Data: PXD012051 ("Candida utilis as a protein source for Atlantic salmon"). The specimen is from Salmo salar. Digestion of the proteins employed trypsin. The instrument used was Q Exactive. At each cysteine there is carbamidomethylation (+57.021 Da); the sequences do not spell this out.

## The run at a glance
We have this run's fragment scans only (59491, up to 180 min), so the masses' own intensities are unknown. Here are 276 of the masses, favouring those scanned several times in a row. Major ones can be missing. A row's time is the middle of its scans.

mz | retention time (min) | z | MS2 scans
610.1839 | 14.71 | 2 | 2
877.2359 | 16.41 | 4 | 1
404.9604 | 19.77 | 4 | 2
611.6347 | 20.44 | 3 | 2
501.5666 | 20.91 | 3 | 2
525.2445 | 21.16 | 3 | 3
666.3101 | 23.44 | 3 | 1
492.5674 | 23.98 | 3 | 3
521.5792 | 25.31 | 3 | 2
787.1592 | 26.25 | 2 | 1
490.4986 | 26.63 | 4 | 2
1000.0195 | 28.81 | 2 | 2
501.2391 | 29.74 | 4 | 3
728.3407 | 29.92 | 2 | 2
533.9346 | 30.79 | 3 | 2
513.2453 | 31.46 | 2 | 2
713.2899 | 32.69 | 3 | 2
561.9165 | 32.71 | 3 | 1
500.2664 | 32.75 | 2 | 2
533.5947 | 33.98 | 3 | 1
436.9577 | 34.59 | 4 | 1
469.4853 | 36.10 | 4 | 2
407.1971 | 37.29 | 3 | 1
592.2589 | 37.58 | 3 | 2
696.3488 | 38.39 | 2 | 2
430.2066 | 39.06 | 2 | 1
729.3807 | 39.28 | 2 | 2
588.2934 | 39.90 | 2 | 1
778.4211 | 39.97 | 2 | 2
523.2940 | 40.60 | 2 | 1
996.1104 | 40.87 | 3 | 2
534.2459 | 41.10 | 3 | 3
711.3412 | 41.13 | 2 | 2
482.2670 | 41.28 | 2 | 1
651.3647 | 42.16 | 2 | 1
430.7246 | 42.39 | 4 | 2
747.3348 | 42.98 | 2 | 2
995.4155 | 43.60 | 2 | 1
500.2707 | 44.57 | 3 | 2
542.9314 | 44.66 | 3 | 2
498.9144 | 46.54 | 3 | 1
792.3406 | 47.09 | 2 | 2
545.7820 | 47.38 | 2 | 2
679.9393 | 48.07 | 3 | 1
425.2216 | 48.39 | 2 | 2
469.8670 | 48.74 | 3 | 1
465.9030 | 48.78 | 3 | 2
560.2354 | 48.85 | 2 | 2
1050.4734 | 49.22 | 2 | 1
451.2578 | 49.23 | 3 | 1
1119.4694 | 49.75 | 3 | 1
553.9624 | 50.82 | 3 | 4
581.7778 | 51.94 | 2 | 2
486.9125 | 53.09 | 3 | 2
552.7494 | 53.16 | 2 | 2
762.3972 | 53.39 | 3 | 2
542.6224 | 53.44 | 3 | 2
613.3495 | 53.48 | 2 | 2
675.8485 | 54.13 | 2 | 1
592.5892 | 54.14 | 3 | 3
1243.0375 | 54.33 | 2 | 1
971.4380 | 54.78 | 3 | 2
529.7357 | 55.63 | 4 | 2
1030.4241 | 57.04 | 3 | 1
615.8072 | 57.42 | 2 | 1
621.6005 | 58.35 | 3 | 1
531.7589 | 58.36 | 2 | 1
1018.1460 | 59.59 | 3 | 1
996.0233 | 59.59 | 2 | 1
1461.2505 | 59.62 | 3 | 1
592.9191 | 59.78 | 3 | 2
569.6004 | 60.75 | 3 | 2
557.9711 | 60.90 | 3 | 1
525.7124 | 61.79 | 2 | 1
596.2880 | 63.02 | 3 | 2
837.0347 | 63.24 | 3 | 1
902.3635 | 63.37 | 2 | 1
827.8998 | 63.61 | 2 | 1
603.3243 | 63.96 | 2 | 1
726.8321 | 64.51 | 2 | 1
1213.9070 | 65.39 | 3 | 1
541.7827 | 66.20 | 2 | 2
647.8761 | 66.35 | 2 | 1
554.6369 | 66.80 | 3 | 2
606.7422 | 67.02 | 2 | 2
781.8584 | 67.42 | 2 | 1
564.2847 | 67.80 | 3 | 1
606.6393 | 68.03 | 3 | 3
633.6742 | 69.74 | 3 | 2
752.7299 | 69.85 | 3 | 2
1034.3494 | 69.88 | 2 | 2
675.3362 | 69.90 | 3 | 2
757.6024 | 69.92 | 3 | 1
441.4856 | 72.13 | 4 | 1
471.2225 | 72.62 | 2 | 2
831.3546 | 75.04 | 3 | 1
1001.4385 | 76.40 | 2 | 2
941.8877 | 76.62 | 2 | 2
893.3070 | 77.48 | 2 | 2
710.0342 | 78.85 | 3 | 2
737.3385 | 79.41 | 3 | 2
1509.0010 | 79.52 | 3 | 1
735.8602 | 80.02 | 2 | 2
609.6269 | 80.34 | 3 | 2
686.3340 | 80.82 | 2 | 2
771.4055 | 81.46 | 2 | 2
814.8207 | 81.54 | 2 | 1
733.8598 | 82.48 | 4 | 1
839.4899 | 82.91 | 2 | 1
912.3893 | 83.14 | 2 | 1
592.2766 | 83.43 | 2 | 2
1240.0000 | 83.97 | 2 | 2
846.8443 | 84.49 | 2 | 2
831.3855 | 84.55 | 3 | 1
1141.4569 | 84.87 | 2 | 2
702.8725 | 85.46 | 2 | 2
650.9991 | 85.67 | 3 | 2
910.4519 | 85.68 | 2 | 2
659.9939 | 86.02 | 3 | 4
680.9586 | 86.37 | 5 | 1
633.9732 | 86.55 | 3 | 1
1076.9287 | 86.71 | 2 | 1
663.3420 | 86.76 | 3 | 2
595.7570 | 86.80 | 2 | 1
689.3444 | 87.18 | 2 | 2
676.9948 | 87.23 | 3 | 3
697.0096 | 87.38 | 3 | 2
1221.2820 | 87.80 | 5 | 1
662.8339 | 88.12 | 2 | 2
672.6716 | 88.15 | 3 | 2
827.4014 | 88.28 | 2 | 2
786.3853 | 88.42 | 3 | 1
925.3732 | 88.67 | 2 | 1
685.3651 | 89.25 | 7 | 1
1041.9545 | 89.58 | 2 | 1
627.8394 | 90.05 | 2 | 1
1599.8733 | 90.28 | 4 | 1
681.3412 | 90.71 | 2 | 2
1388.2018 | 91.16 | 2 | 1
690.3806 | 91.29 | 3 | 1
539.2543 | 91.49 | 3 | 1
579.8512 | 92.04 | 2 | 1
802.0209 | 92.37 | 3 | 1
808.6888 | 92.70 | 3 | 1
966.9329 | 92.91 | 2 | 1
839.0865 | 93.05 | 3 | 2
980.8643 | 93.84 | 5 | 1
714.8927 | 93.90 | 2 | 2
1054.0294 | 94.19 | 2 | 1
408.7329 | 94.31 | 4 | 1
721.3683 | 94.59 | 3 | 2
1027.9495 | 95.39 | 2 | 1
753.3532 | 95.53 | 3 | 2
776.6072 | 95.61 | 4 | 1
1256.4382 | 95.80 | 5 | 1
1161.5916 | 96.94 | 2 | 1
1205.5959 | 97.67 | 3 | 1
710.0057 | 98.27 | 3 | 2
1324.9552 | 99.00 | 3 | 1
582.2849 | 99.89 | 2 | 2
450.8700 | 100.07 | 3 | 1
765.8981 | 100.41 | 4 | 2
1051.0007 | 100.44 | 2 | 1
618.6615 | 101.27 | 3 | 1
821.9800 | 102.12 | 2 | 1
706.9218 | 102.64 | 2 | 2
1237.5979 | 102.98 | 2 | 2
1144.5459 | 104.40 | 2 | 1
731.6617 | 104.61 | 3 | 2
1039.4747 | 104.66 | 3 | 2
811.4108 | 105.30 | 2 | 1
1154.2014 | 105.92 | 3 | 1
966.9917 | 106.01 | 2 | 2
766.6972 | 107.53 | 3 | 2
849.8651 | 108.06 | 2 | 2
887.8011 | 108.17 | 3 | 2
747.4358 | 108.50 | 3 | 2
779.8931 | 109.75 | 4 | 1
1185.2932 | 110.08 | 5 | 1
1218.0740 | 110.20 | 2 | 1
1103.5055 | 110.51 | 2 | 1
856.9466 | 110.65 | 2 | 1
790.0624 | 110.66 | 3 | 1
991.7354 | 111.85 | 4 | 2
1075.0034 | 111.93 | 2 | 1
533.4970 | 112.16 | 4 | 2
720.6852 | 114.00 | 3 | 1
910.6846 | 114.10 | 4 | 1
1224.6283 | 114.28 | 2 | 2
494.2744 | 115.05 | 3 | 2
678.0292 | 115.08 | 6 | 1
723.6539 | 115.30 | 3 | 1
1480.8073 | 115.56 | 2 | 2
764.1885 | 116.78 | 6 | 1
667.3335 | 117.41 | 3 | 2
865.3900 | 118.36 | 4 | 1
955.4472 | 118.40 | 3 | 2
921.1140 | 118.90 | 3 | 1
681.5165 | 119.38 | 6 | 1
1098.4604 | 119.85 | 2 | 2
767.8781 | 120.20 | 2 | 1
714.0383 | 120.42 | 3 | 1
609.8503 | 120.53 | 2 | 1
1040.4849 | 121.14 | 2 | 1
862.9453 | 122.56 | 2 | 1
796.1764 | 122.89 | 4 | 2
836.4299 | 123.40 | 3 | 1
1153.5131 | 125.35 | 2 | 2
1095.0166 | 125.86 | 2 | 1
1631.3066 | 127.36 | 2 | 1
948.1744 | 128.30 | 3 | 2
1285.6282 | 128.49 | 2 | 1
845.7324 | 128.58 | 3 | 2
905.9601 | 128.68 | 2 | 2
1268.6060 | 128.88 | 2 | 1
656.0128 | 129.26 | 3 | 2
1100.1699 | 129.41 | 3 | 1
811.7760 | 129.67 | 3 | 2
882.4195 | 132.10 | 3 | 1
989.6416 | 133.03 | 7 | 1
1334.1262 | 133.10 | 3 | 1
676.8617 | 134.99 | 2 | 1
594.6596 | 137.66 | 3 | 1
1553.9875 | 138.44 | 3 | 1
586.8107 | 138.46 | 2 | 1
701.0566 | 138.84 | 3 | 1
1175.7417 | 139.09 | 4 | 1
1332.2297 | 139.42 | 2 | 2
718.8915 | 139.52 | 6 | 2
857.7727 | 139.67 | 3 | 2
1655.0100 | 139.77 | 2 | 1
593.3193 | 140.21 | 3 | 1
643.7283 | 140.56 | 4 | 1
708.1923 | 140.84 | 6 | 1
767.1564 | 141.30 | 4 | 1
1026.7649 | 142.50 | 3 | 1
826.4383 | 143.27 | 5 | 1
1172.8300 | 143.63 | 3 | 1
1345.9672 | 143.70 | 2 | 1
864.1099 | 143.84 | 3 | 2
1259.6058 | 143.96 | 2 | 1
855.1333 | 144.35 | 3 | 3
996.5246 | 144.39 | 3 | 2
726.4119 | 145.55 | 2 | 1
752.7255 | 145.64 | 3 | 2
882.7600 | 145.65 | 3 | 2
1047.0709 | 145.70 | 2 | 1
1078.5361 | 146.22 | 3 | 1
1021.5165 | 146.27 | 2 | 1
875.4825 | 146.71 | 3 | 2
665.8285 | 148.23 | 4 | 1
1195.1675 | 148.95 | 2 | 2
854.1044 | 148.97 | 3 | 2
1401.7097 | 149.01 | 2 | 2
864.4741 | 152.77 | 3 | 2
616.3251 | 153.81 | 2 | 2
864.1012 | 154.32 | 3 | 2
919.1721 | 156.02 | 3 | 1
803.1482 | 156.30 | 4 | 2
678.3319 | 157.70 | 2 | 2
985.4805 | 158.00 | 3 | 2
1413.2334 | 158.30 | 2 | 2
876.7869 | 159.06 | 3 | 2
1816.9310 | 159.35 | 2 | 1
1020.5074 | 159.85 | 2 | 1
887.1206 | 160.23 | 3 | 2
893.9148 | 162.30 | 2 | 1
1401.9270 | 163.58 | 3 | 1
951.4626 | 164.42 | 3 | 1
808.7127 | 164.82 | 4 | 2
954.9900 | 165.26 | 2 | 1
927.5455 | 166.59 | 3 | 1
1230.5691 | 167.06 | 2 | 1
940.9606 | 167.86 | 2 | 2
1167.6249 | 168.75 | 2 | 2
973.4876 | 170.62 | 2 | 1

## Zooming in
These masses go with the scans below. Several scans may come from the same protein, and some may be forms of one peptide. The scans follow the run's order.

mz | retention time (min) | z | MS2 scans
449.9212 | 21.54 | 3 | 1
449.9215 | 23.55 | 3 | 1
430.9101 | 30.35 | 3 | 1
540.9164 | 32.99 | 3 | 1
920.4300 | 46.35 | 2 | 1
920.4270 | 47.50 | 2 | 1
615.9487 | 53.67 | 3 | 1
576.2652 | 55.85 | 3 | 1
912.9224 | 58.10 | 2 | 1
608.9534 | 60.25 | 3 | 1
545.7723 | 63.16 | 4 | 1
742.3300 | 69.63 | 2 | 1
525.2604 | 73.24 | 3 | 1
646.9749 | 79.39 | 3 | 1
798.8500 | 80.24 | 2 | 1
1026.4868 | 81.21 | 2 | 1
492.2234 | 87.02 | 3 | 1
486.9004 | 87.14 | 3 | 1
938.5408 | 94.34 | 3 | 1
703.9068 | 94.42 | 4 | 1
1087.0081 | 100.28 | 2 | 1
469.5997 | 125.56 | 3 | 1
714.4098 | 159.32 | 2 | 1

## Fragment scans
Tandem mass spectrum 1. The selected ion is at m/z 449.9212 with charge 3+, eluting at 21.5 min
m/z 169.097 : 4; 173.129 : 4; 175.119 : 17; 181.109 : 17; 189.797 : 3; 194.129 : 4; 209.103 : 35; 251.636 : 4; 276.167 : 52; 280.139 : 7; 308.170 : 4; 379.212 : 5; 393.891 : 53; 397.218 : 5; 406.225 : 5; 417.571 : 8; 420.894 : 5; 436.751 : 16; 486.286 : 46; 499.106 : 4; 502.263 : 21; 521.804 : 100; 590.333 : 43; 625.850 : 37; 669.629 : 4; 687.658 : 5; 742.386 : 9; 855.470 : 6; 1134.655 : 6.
Suggested sequence: PAHAVITRPETR [99%]
Matched peaks:
169.097  b2
175.119  y1
181.109  int. AH-28
209.103  int. AH
251.636  y4^2+
276.167  y2
280.139  int. AHA
308.170  int. HAV
393.891  y10^3+
417.571  y11^3+
436.751  y7^2+
486.286  y8^2+
502.263  y4
521.804  y9^2+
590.333  y10^2+
625.850  y11^2+
742.386  y6-17
855.470  y7-17

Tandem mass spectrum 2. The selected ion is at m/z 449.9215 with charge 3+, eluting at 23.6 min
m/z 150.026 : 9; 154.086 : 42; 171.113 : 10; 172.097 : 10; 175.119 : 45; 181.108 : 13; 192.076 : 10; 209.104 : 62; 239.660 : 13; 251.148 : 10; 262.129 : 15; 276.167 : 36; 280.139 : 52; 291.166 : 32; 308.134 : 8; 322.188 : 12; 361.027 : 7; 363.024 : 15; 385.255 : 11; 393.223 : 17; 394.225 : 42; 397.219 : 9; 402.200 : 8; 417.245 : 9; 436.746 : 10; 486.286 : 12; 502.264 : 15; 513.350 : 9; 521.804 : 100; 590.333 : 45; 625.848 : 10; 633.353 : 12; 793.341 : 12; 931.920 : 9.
Same precursor as scan 1, but 2 min later. Recurring here: scan 1's y1, y2, y4, y7^2+, y8^2+, y9^2+, y10^2+ and y11^2+.
Suggested sequence: PAHAVITRPETR [99%]
Matched peaks:
175.119  y1
276.167  y2
280.139  int. AHA
436.746  y7^2+
486.286  y8^2+
502.264  y4
521.804  y9^2+
590.333  y10^2+
625.848  y11^2+

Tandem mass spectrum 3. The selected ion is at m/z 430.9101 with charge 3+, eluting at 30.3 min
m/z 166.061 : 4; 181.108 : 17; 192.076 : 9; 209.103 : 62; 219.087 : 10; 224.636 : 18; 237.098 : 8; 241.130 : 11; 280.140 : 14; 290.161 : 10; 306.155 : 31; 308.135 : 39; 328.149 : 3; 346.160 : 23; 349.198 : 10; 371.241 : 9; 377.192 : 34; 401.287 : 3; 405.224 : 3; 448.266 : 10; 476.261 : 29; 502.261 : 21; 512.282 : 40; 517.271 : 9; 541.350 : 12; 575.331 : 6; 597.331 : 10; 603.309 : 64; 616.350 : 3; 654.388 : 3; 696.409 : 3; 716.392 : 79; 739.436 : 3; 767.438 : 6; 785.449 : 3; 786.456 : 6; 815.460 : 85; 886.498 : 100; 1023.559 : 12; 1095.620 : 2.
Suggested sequence: VPAHAVITRPET [99%]
Matched peaks:
181.108  int. AH-28
209.103  int. AH
280.140  int. AHA
306.155  int. PAH
328.149  y3-18
346.160  y3
371.241  int. ITR
377.192  int. PAHA
405.224  b4
448.266  a5
476.261  b5
502.261  y4
512.282  y9^2+
575.331  b6
603.309  y5
716.392  y6
815.460  y7
886.498  y8
1023.559  y9

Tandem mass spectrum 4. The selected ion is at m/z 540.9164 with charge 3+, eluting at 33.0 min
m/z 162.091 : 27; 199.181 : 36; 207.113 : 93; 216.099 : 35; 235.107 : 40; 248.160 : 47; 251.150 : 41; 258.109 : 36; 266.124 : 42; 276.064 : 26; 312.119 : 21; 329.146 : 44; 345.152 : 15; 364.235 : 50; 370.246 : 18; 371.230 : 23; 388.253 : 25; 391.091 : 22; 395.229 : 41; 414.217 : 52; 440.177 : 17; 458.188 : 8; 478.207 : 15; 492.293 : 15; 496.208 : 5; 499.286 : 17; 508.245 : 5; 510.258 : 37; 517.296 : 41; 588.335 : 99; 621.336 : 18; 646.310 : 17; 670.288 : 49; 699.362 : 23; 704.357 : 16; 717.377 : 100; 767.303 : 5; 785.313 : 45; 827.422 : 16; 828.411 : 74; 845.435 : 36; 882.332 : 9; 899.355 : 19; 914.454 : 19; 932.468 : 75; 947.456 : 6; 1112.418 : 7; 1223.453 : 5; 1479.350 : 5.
Suggested sequence: LIHQETNDCDFTK [99%]
Matched peaks:
199.181  a2
248.160  y2
364.235  b3
391.091  int. DCD
395.229  y3
492.293  b4
510.258  y4
621.336  b5
670.288  y5
767.303  y6-18
785.313  y6
882.332  y7-17
899.355  y7
1112.418  y9-17

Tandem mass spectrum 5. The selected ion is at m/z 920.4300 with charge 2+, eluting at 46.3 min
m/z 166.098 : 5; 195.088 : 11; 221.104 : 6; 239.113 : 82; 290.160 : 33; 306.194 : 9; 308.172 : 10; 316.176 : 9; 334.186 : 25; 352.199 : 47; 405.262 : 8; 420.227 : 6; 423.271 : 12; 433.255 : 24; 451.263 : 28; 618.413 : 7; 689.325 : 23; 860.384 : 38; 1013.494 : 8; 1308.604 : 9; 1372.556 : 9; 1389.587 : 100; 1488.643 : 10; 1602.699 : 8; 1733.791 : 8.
Suggested sequence: HTIVPESTDGNGPDW(ox)AK [40%]
Matched peaks:
221.104  b2-18
239.113  b2
334.186  b3-18
352.199  b3
420.227  y3
423.271  a4
433.255  b4-18
451.263  b4
689.325  y6
860.384  y8
1372.556  y13-17
1389.587  y13
1488.643  y14

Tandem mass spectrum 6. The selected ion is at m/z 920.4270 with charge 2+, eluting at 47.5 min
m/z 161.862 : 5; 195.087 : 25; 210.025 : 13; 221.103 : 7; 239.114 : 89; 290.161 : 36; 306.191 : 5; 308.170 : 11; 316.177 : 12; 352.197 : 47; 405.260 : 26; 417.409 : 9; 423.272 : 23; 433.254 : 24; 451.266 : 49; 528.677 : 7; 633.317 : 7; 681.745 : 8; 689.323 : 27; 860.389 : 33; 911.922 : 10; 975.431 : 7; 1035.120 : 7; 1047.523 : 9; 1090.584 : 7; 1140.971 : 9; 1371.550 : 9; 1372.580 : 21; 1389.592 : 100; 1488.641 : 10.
Suggested sequence: HTIVPESTDGNGPDW(ox)AK [30%]; else HTIVPESTDGNGP(ox)DWAK [10%]
The peaks do not settle the modification site.
Matched peaks for the leading candidate:
221.103  b2-18
239.114  b2
352.197  b3
423.272  a4
433.254  b4-18
451.266  b4
689.323  y6
860.389  y8
911.922  p-17^2+
1372.580  y13-17
1389.592  y13
1488.641  y14

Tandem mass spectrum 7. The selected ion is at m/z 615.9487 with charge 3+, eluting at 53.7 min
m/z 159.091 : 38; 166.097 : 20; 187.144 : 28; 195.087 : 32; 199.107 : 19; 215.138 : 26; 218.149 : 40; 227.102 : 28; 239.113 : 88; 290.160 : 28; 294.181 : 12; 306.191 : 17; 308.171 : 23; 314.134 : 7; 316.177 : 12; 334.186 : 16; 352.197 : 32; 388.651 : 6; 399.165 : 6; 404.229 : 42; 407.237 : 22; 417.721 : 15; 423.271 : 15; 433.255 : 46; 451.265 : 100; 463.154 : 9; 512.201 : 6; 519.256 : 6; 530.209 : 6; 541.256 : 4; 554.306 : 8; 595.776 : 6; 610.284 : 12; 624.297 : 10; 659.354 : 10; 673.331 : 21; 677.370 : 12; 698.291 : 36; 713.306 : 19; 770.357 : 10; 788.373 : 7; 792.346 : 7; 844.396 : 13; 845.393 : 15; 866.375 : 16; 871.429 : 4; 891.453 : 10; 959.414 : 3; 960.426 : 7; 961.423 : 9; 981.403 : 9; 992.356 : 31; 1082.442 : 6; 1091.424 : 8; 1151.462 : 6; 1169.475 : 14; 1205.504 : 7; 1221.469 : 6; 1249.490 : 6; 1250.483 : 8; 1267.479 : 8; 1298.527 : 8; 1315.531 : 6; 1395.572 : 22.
Suggested sequence: HTIVPESTDGNGPDWAK with a sodium ion in place of a proton (+21.982 Da) (unlocalised) [90%]
Matched peaks:
159.091  immonium W
187.144  int. TI-28
199.107  int. PE-28
215.138  int. TI
218.149  y2
227.102  int. PE
239.113  b2
314.134  int. PES
334.186  b3-18
352.197  b3
399.165  int. PDW
404.229  y3
423.271  a4
433.255  b4-18
451.265  b4
519.256  y4
659.354  b6-18
673.331  y6
698.291  y13^2+
844.396  y8
981.403  y9
1082.442  y10
1151.462  y11-18
1169.475  y11
1298.527  y12
1395.572  y13

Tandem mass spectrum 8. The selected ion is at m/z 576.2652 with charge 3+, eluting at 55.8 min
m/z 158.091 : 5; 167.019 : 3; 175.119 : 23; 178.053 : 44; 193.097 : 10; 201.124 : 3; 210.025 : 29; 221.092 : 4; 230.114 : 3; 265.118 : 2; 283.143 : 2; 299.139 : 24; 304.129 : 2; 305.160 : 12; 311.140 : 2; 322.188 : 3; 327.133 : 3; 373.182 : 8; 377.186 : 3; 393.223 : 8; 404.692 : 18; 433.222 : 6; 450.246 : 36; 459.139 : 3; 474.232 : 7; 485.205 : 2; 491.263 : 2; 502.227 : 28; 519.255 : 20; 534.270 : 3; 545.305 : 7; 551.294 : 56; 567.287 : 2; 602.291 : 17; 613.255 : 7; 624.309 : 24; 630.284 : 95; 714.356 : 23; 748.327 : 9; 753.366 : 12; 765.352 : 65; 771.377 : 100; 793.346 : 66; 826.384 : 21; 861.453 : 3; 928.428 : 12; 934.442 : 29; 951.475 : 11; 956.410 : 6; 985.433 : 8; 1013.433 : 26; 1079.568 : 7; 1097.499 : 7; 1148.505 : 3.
Suggested sequence: RSEEQYYGYTGAFR [99%]
Matched peaks:
158.091  y1-17
175.119  y1
193.097  int. YG-28
221.092  int. YG
230.114  int. TGA
265.118  int. YT
299.139  int. YY-28
305.160  y2-17
322.188  y2
327.133  int. YY
373.182  b3
377.186  y7-18^2+
393.223  y3
433.222  y4-17
450.246  y4
474.232  a4
485.205  int. YGYT
502.227  b4
534.270  y5-17
551.294  y5
602.291  a5
613.255  b5-17
630.284  b5
714.356  y6
753.366  y7-18
765.352  a6
771.377  y7
793.346  b6
934.442  y8
956.410  b7
985.433  a8
1013.433  b8
1097.499  y9

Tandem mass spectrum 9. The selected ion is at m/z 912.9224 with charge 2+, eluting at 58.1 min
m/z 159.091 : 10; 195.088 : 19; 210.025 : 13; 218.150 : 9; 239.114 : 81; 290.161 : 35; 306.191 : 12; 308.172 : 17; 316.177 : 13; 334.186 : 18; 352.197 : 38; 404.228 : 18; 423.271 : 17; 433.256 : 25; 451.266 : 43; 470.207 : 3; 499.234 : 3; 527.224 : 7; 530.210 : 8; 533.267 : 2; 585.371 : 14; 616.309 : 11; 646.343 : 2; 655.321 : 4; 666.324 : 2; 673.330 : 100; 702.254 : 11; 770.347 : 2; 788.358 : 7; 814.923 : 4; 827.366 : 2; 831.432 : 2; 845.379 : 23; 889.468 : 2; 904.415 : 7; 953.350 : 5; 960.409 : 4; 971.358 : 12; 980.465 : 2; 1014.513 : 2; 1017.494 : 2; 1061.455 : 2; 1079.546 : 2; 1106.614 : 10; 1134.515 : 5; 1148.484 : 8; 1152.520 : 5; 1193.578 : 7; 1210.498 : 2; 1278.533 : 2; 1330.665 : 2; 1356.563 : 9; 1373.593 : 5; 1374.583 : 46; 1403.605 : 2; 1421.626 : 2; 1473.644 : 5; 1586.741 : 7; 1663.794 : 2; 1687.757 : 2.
Relative to scan 7, this peptide measures about 20.99 Da lighter. Recurring here: that scan's b2, b3, b4, y2, y3 and y6. Shifted by that mass: scan 7's y9 to 960.409, y10 to 1061.455, y11 to 1148.484, y13 to 1374.583.
Suggested sequence: HTIVPESTDGN(deam)GPDWAK [99%]
Matched peaks:
159.091  immonium W
218.150  y2
239.114  b2
334.186  b3-18
352.197  b3
404.228  y3
423.271  a4
433.256  b4-18
451.266  b4
470.207  int. PDWA
530.210  int. PESTD
616.309  y5
655.321  y6-18
673.330  y6
770.347  y7-18
788.358  y7
827.366  y8-18
845.379  y8
904.415  p-17^2+
960.409  y9
980.465  b9
1061.455  y10
1134.515  b11-18
1148.484  y11
1152.520  b11
1356.563  y13-18
1374.583  y13
1403.605  b14-18
1421.626  b14
1473.644  y14
1586.741  y15

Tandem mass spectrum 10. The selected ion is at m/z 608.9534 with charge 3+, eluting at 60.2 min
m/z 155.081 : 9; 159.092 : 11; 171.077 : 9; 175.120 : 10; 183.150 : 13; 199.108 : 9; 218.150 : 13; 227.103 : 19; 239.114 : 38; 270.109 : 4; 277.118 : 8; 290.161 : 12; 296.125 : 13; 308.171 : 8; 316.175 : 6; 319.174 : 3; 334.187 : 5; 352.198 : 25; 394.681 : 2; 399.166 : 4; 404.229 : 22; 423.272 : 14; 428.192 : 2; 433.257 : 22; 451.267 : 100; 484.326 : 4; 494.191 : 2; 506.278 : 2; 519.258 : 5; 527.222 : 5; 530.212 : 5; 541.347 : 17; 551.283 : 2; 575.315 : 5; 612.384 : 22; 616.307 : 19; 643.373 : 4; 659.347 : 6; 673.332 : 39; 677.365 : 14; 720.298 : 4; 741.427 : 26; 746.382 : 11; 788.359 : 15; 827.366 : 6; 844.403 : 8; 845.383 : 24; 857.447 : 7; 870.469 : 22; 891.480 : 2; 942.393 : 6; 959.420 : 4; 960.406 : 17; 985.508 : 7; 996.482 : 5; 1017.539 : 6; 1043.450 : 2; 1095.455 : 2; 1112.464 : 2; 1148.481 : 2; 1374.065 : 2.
The same neutral mass as scan 9, at another charge, but 2 min later. The peaks in common include scan 9's y2, y3, y5, y6, y7, y8, y9 and y11.
Suggested sequence: HTIVPESTDGN(deam)GPDWAK [99%]
Matched peaks:
155.081  int. GP
159.092  immonium W
199.108  int. PE-28
218.150  y2
227.103  int. PE
239.114  b2
270.109  int. N(deam)GP
334.187  b3-18
352.198  b3
394.681  y7^2+
399.166  int. PDW
404.229  y3
423.272  a4
433.257  b4-18
451.267  b4
519.258  y4
530.212  int. PESTD
616.307  y5
659.347  b6-18
673.332  y6
677.365  b6
746.382  b7-18
788.359  y7
827.366  y8-18
844.403  y16^2+
845.383  y8
942.393  y9-18
960.406  y9
1043.450  y10-18
1148.481  y11

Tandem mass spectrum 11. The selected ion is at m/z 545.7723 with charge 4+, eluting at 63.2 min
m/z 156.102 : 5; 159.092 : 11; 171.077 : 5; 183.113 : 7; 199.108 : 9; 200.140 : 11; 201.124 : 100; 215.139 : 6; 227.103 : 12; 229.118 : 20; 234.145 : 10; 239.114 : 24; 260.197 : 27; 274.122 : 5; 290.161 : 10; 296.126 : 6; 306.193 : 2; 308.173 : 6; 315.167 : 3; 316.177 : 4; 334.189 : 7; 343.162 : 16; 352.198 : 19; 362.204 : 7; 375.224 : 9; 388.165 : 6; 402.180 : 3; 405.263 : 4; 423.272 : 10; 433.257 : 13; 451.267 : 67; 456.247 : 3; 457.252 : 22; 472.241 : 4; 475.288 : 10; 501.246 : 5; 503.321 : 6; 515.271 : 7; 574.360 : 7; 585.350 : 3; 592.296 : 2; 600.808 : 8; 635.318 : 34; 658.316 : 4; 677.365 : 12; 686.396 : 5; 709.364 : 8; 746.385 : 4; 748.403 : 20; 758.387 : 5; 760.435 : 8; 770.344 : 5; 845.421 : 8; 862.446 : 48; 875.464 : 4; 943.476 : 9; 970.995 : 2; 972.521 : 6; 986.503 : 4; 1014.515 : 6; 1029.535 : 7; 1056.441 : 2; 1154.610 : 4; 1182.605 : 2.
Relative to scan 7, this peptide measures about 334.24 Da heavier. Shared peaks include scan 7's b2, b3 and b4.
Suggested sequence: HTIVPESTDGNGPDWAKDLK [99%]
Matched peaks:
159.092  immonium W
239.114  b2
260.197  y2
315.167  int. AKD
334.189  b3-18
352.198  b3
375.224  y3
423.272  a4
433.257  b4-18
451.267  b4
501.246  int. DWAK
503.321  y4
515.271  y9^2+
574.360  y5
592.296  y11-17^2+
600.808  y11^2+
658.316  y12^2+
677.365  b6
746.385  b7-18
760.435  y6
875.464  y7
972.521  y8
1029.535  y9
1182.605  y11-18
Further peaks fit a co-eluting peptide: VEEIKPSWTARPICLPCTKPANR (5+, m/z 545.49): b2 229.118, y4 457.252, y5 585.350, y6 686.396, y8 943.476

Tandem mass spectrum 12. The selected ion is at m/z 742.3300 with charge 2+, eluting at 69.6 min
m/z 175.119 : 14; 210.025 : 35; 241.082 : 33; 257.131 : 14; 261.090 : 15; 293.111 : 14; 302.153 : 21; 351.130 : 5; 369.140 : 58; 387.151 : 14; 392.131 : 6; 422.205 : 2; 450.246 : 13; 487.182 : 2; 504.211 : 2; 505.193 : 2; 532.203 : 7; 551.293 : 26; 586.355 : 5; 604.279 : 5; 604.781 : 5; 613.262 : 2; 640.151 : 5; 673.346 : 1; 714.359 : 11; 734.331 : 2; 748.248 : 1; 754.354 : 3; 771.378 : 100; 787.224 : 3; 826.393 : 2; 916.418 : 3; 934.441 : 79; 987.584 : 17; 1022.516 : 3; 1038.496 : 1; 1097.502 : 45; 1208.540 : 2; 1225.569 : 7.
Compared with scan 8, the neutral mass is about 243.13 Da lighter. Shared peaks include that scan's y1, y4, y5, y6, y7, y8 and y9. Moved by the same mass: that scan's b5 to 387.151 (b3 here).
Suggested sequence: EEQYYGYTGAFR [99%]
Matched peaks:
175.119  y1
241.082  b2-18
369.140  b3-18
387.151  b3
450.246  y4
532.203  b4-18
551.293  y5
604.279  y10-18^2+
604.781  y10-18^2+ isotope
714.359  y6
754.354  y7-17
771.378  y7
934.441  y8
1097.502  y9
1208.540  y10-17
1225.569  y10

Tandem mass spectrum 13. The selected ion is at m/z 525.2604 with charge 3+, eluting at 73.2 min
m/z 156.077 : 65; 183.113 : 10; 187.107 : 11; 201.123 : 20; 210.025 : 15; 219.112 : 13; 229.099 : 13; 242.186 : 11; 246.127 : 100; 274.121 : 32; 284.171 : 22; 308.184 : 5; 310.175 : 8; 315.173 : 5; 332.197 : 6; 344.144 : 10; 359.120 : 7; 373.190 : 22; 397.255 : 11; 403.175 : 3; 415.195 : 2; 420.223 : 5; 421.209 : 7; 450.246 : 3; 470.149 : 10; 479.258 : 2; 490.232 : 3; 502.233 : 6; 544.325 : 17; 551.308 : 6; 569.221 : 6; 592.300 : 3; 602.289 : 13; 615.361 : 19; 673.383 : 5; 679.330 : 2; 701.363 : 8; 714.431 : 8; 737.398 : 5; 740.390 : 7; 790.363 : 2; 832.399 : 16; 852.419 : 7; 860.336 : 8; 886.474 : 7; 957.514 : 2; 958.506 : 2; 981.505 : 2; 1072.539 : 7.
Suggested sequence: CLVEDAGDVAFIKH [99%]
Matched peaks:
156.077  y1
219.112  int. AF
242.186  int. IK
246.127  a2
274.121  b2
284.171  y2
308.184  y5^2+
332.197  int. AFI
344.144  int. VED
359.120  int. DAGD
373.190  b3
397.255  y3
479.258  y9^2+
502.233  b4
544.325  y4
615.361  y5
714.431  y6
860.336  b8
886.474  y8
957.514  y9
1072.539  y10

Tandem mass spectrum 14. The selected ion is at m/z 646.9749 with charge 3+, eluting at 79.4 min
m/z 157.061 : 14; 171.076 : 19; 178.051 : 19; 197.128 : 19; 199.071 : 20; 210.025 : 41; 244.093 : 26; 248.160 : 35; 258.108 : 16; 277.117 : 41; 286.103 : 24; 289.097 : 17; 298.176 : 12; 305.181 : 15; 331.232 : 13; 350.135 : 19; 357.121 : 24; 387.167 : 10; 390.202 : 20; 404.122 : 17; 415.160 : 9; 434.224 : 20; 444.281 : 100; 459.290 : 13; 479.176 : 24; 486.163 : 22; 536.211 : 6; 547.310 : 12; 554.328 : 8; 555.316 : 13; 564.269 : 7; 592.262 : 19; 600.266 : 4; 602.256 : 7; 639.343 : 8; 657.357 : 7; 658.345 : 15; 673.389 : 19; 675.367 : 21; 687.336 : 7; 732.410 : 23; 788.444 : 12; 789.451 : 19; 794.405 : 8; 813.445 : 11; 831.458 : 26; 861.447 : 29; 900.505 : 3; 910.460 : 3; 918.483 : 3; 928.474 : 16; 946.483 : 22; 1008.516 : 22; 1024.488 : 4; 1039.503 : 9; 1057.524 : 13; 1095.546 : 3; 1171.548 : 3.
Suggested sequence: SDFELLCQDGTTQPVTK [99%]
Matched peaks:
248.160  y2
298.176  int. PVT
350.135  b3
390.202  int. FEL
404.122  int. CQD
444.281  y4
479.176  b4
554.328  y5-18
555.316  y5-17
564.269  a5
592.262  b5
673.389  y6
687.336  b6-18
813.445  y8-18
831.458  y8
928.474  y9-18
946.483  y9
1057.524  y10-17

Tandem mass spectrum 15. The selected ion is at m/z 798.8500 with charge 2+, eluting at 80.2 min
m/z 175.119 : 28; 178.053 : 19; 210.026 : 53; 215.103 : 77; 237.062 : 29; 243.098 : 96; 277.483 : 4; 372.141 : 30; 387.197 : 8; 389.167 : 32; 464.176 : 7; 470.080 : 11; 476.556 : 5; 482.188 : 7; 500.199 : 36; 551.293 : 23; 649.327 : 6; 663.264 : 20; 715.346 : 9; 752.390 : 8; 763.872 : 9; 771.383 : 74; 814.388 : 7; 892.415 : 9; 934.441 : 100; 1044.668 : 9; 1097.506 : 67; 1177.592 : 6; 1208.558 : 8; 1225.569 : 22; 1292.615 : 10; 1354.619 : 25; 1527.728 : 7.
Compared with scan 12, this peptide measures about 113.04 Da heavier. Shared peaks include that scan's y1, y5, y7, y8, y9 and y10. Moved by the same mass: scan 12's b3 to 500.199 (b4 here).
Suggested sequence: (+26)-SEEQYYGYTGAFR [80%]
Matched peaks:
175.119  y1
215.103  a2
243.098  b2
372.141  b3
482.188  b4-18
500.199  b4
551.293  y5
663.264  b5
771.383  y7
934.441  y8
1097.506  y9
1225.569  y10
1354.619  y11

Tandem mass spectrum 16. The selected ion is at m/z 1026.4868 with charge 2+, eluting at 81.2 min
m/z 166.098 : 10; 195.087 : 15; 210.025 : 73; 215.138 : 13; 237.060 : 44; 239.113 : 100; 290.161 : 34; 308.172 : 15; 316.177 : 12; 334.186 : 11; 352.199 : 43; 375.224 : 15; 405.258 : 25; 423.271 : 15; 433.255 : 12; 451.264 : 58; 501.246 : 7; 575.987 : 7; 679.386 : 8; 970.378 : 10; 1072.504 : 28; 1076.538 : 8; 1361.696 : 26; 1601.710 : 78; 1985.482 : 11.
Relative to scan 11, this peptide measures about 128.10 Da lighter. The peaks in common include that scan's b2, b3 and b4. Shifted by that mass: scan 11's y4 to 375.224 (y3 here).
Suggested sequence: HTIVPESTDGNGPDWAKDL [90%]
Matched peaks:
215.138  int. TI
239.113  b2
334.186  b3-18
352.199  b3
375.224  y3
423.271  a4
433.255  b4-18
451.264  b4
501.246  int. DWAK
1072.504  y10
1601.710  y15

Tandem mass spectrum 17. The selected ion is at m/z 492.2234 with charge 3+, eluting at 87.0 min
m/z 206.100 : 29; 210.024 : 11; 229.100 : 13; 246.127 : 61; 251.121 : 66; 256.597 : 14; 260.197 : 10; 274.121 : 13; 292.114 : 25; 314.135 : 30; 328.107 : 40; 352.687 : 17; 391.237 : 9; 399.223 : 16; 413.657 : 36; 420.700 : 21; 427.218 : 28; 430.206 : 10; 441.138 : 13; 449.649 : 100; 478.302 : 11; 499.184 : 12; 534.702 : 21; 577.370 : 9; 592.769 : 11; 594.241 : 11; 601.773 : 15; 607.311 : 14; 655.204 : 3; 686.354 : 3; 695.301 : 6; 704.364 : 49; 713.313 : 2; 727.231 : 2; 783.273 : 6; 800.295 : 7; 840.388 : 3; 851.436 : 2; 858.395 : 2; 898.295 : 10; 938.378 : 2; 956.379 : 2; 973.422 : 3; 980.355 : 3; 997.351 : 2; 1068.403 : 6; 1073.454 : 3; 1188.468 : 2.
Suggested sequence: CLVEDAGDVAFIK + a calcium ion in place of two protons (+37.947 Da) (site open) [75%]
Matched peaks:
246.127  a2
260.197  y2
274.121  b2
478.302  y4
577.370  y5
592.769  y11-17^2+
655.204  b5
783.273  b7
898.295  b8
973.422  y9
997.351  b9
1068.403  b10

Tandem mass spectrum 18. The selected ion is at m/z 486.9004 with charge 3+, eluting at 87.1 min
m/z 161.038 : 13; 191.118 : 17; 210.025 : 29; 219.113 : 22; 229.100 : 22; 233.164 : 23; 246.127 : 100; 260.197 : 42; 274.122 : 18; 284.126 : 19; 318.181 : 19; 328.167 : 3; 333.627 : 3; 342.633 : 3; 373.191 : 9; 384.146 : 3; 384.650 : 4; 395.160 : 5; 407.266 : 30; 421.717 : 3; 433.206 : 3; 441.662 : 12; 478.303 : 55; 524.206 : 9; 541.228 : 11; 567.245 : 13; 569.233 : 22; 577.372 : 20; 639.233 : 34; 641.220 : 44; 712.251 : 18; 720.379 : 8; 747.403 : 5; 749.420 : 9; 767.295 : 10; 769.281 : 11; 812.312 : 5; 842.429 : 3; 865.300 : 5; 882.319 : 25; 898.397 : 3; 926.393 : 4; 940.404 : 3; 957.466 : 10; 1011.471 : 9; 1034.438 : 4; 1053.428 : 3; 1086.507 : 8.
Suggested sequence: CLVEDAGDVAFIK with a sodium ion in place of a proton (+21.982 Da) (unlocalised) [90%]
Matched peaks:
191.118  int. AF-28
219.113  int. AF
246.127  a2
260.197  y2
274.122  b2
318.181  int. VAF
373.191  b3
407.266  y3
433.206  int. DVAF
478.303  y4
524.206  b4
577.372  y5
639.233  b5
749.420  y7
767.295  b7
882.319  b8
1034.438  b10-18
1086.507  y10

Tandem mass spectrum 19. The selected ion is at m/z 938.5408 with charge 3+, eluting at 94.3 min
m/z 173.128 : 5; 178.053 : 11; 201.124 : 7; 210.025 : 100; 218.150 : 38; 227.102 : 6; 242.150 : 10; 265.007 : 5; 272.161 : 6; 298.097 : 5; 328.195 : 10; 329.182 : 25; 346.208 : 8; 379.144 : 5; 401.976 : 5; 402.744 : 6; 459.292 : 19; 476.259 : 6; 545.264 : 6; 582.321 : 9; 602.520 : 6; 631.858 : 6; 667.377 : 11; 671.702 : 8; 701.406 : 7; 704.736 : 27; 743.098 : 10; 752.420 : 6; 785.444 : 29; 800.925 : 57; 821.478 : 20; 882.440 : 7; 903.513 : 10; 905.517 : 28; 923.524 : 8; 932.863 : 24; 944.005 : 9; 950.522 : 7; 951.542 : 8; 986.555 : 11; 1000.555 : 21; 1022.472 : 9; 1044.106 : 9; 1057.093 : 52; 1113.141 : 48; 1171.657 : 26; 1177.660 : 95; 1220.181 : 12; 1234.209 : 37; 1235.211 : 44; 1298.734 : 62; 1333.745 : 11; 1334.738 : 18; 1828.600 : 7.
Suggested sequence: VPAHAVITRPETRGDVVSILLELQAK picked at isotope +1 [90%]
Matched peaks:
201.124  y2-17
218.150  y2
328.195  y3-18
329.182  y3-17
346.208  y3
459.292  y4
476.259  b5
800.925  b15^2+
821.478  y15^2+
1113.141  b21^2+
1171.657  b11
1177.660  b22^2+
1234.209  b23^2+
1333.745  b25^2+

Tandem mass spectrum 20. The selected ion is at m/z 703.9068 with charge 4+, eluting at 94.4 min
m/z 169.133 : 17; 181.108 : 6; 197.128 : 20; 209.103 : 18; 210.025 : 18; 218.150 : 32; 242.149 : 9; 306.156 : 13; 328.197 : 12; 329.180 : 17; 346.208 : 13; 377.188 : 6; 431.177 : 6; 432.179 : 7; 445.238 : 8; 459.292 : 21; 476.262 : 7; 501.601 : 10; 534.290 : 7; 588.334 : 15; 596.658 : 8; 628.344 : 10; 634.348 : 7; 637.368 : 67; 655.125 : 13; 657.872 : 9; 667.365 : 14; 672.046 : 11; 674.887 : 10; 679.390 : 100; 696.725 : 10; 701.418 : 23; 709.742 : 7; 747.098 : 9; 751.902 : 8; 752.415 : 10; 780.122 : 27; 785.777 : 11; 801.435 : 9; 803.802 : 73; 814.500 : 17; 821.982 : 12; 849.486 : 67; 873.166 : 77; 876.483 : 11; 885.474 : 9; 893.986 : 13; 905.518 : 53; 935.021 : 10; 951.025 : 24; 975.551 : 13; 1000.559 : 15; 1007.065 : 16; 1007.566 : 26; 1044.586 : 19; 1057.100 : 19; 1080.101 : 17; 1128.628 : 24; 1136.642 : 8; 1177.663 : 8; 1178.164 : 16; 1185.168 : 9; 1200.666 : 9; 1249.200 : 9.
Suggested sequence: VPAHAVITRPETRGDVVSILLELQAK [90%]
Matched peaks:
169.133  a2
197.128  b2
218.150  y2
328.197  y3-18
329.180  y3-17
346.208  y3
459.292  y4
476.262  b5
534.290  b15^3+
588.334  y5
628.344  b12-17^2+
701.418  y6
814.500  y7
1177.663  b22^2+
1178.164  b22^2+ isotope

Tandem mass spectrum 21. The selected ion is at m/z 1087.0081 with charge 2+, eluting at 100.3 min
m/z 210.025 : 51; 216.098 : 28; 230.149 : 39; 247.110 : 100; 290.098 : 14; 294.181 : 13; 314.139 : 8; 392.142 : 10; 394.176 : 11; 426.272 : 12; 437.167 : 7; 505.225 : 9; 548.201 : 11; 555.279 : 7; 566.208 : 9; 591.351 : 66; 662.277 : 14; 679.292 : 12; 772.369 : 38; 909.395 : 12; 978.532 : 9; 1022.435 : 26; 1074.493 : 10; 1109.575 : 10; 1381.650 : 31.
Suggested sequence: SSDFELLCQDGTTQPVTKF [90%]
Matched peaks:
290.098  b3
294.181  y2
392.142  int. DFE
426.272  int. PVTK
437.167  b4
548.201  b5-18
566.208  b5
591.351  y5
679.292  b6
978.532  y9
1381.650  y12

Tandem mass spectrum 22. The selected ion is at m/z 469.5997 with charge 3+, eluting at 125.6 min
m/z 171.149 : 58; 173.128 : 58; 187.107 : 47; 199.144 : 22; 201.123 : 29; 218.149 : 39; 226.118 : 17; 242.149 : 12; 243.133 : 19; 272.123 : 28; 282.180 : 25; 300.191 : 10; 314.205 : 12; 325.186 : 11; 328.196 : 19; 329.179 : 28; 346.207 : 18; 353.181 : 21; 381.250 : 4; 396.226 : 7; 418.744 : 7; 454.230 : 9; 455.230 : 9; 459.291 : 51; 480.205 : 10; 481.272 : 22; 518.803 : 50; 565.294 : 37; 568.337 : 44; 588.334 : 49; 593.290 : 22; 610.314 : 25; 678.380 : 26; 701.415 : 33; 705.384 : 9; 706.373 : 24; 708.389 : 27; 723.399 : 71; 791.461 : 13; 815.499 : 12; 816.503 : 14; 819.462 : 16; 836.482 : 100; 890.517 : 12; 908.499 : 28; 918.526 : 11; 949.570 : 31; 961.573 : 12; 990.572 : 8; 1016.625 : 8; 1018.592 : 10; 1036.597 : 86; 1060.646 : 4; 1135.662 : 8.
Compared with scan 20, this peptide measures about 1405.82 Da lighter. Shared peaks include that scan's y2, y3 and y4.
Suggested sequence: GDVVSILLELQAK plus a sodium ion in place of a proton (+21.982 Da), site not determined [90%]
Matched peaks:
171.149  int. VV-28
187.107  int. VS
199.144  int. VV
201.123  y2-17
218.149  y2
242.149  int. LQ
272.123  b3
282.180  int. VSI-18
300.191  int. VSI
314.205  int. SIL
328.196  y3-18
329.179  y3-17
346.207  y3
353.181  b4-18
418.744  y7^2+
459.291  y4
518.803  y9^2+
568.337  y10^2+
593.290  y5-17
610.314  y5
705.384  y6-18
706.373  y6-17
723.399  y6
819.462  y7-17
836.482  y7
949.570  y8
1018.592  y9-18
1036.597  y9
1135.662  y10

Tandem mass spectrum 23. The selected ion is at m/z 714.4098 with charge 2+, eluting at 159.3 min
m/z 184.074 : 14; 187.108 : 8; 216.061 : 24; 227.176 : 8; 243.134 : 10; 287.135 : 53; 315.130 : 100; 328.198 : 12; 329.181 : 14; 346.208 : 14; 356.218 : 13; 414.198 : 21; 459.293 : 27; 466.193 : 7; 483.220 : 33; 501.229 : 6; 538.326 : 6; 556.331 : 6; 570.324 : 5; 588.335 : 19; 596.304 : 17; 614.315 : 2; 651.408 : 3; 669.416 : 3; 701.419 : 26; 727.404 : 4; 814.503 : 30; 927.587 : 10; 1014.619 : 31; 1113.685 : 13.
Relative to scan 20, this peptide measures about 1384.79 Da lighter. The peaks in common include scan 20's y3, y4, y5, y6 and y7.
Suggested sequence: (carb)-GDVVSILLELQAK [90%]
Matched peaks:
187.108  int. VS
216.061  b2
227.176  int. IL
243.134  int. LE
287.135  a3
315.130  b3
328.198  y3-18
329.181  y3-17
346.208  y3
356.218  int. LLE
414.198  b4
459.293  y4
483.220  b5-18
501.229  b5
570.324  y5-18
588.335  y5
596.304  b6-18
614.315  b6
701.419  y6
727.404  b7
814.503  y7
927.587  y8
1014.619  y9
1113.685  y10

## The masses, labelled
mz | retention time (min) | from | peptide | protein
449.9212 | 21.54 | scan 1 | PAHAVITRPETR | tf1 (or a close relative)
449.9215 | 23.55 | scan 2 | PAHAVITRPETR | tf1 (or a close relative)
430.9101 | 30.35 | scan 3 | VPAHAVITRPET | tf1 (or a close relative)
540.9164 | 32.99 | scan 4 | LIHQETNDCDFTK | tf1 (or a close relative)
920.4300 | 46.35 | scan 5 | HTIVPESTDGNGPDW(ox)AK (only a guess) | tf1 (or a close relative), if the peptide is right
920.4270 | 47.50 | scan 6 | HTIVPESTDGNGPDW(ox)AK (only a guess) | tf1 (or a close relative), if the peptide is right
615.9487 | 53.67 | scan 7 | HTIVPESTDGNGPDWAK with a sodium ion in place of a proton (+21.982 Da); the site is not settled | tf1 (or a close relative)
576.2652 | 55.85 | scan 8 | RSEEQYYGYTGAFR | tf1 (or a close relative)
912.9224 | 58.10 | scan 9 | HTIVPESTDGN(deam)GPDWAK | tf1 (or a close relative)
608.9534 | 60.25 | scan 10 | HTIVPESTDGN(deam)GPDWAK | tf1 (or a close relative)
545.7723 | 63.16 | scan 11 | HTIVPESTDGNGPDWAKDLK | tf1 (or a close relative)
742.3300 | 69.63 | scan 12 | EEQYYGYTGAFR | tf1 (or a close relative)
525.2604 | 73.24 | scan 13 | CLVEDAGDVAFIKH | tf1 (or a close relative)
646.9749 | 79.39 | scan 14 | SDFELLCQDGTTQPVTK | tf1 (or a close relative)
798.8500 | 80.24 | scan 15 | (+26)-SEEQYYGYTGAFR (uncertain) | tf1 (or a close relative), if the peptide is right
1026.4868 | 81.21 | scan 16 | HTIVPESTDGNGPDWAKDL | tf1 (or a close relative)
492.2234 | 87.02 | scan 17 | CLVEDAGDVAFIK with a calcium ion in place of two protons (+37.947 Da) (unlocalised) (uncertain) | tf1 (or a close relative), if the peptide is right
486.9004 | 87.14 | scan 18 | CLVEDAGDVAFIK plus a sodium ion in place of a proton (+21.982 Da), site not determined | tf1 (or a close relative)
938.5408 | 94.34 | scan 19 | VPAHAVITRPETRGDVVSILLELQAK picked at isotope +1 | tf1 (or a close relative)
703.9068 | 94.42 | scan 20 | VPAHAVITRPETRGDVVSILLELQAK | tf1 (or a close relative)
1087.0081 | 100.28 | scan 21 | SSDFELLCQDGTTQPVTKF | tf1 (or a close relative)
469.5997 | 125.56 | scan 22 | GDVVSILLELQAK, carrying a sodium ion in place of a proton (+21.982 Da) at an undetermined site | tf1 (or a close relative)
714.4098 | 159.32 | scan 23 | (carb)-GDVVSILLELQAK | tf1 (or a close relative)

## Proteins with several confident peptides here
- Scans 1, 2, 3, 4, 7, 8, 9, 10, 11, 12, 13, 14, 16, 18, 19, 20, 21, 22 and 23: 14 peptides of Serotransferrin-1 (tf1, P80426). These scans cover residues 467-479, 515-580 and 588-613 of its 690 residues. Each could also come from a close relative. Scans 5, 6, 15 and 17 may belong here too.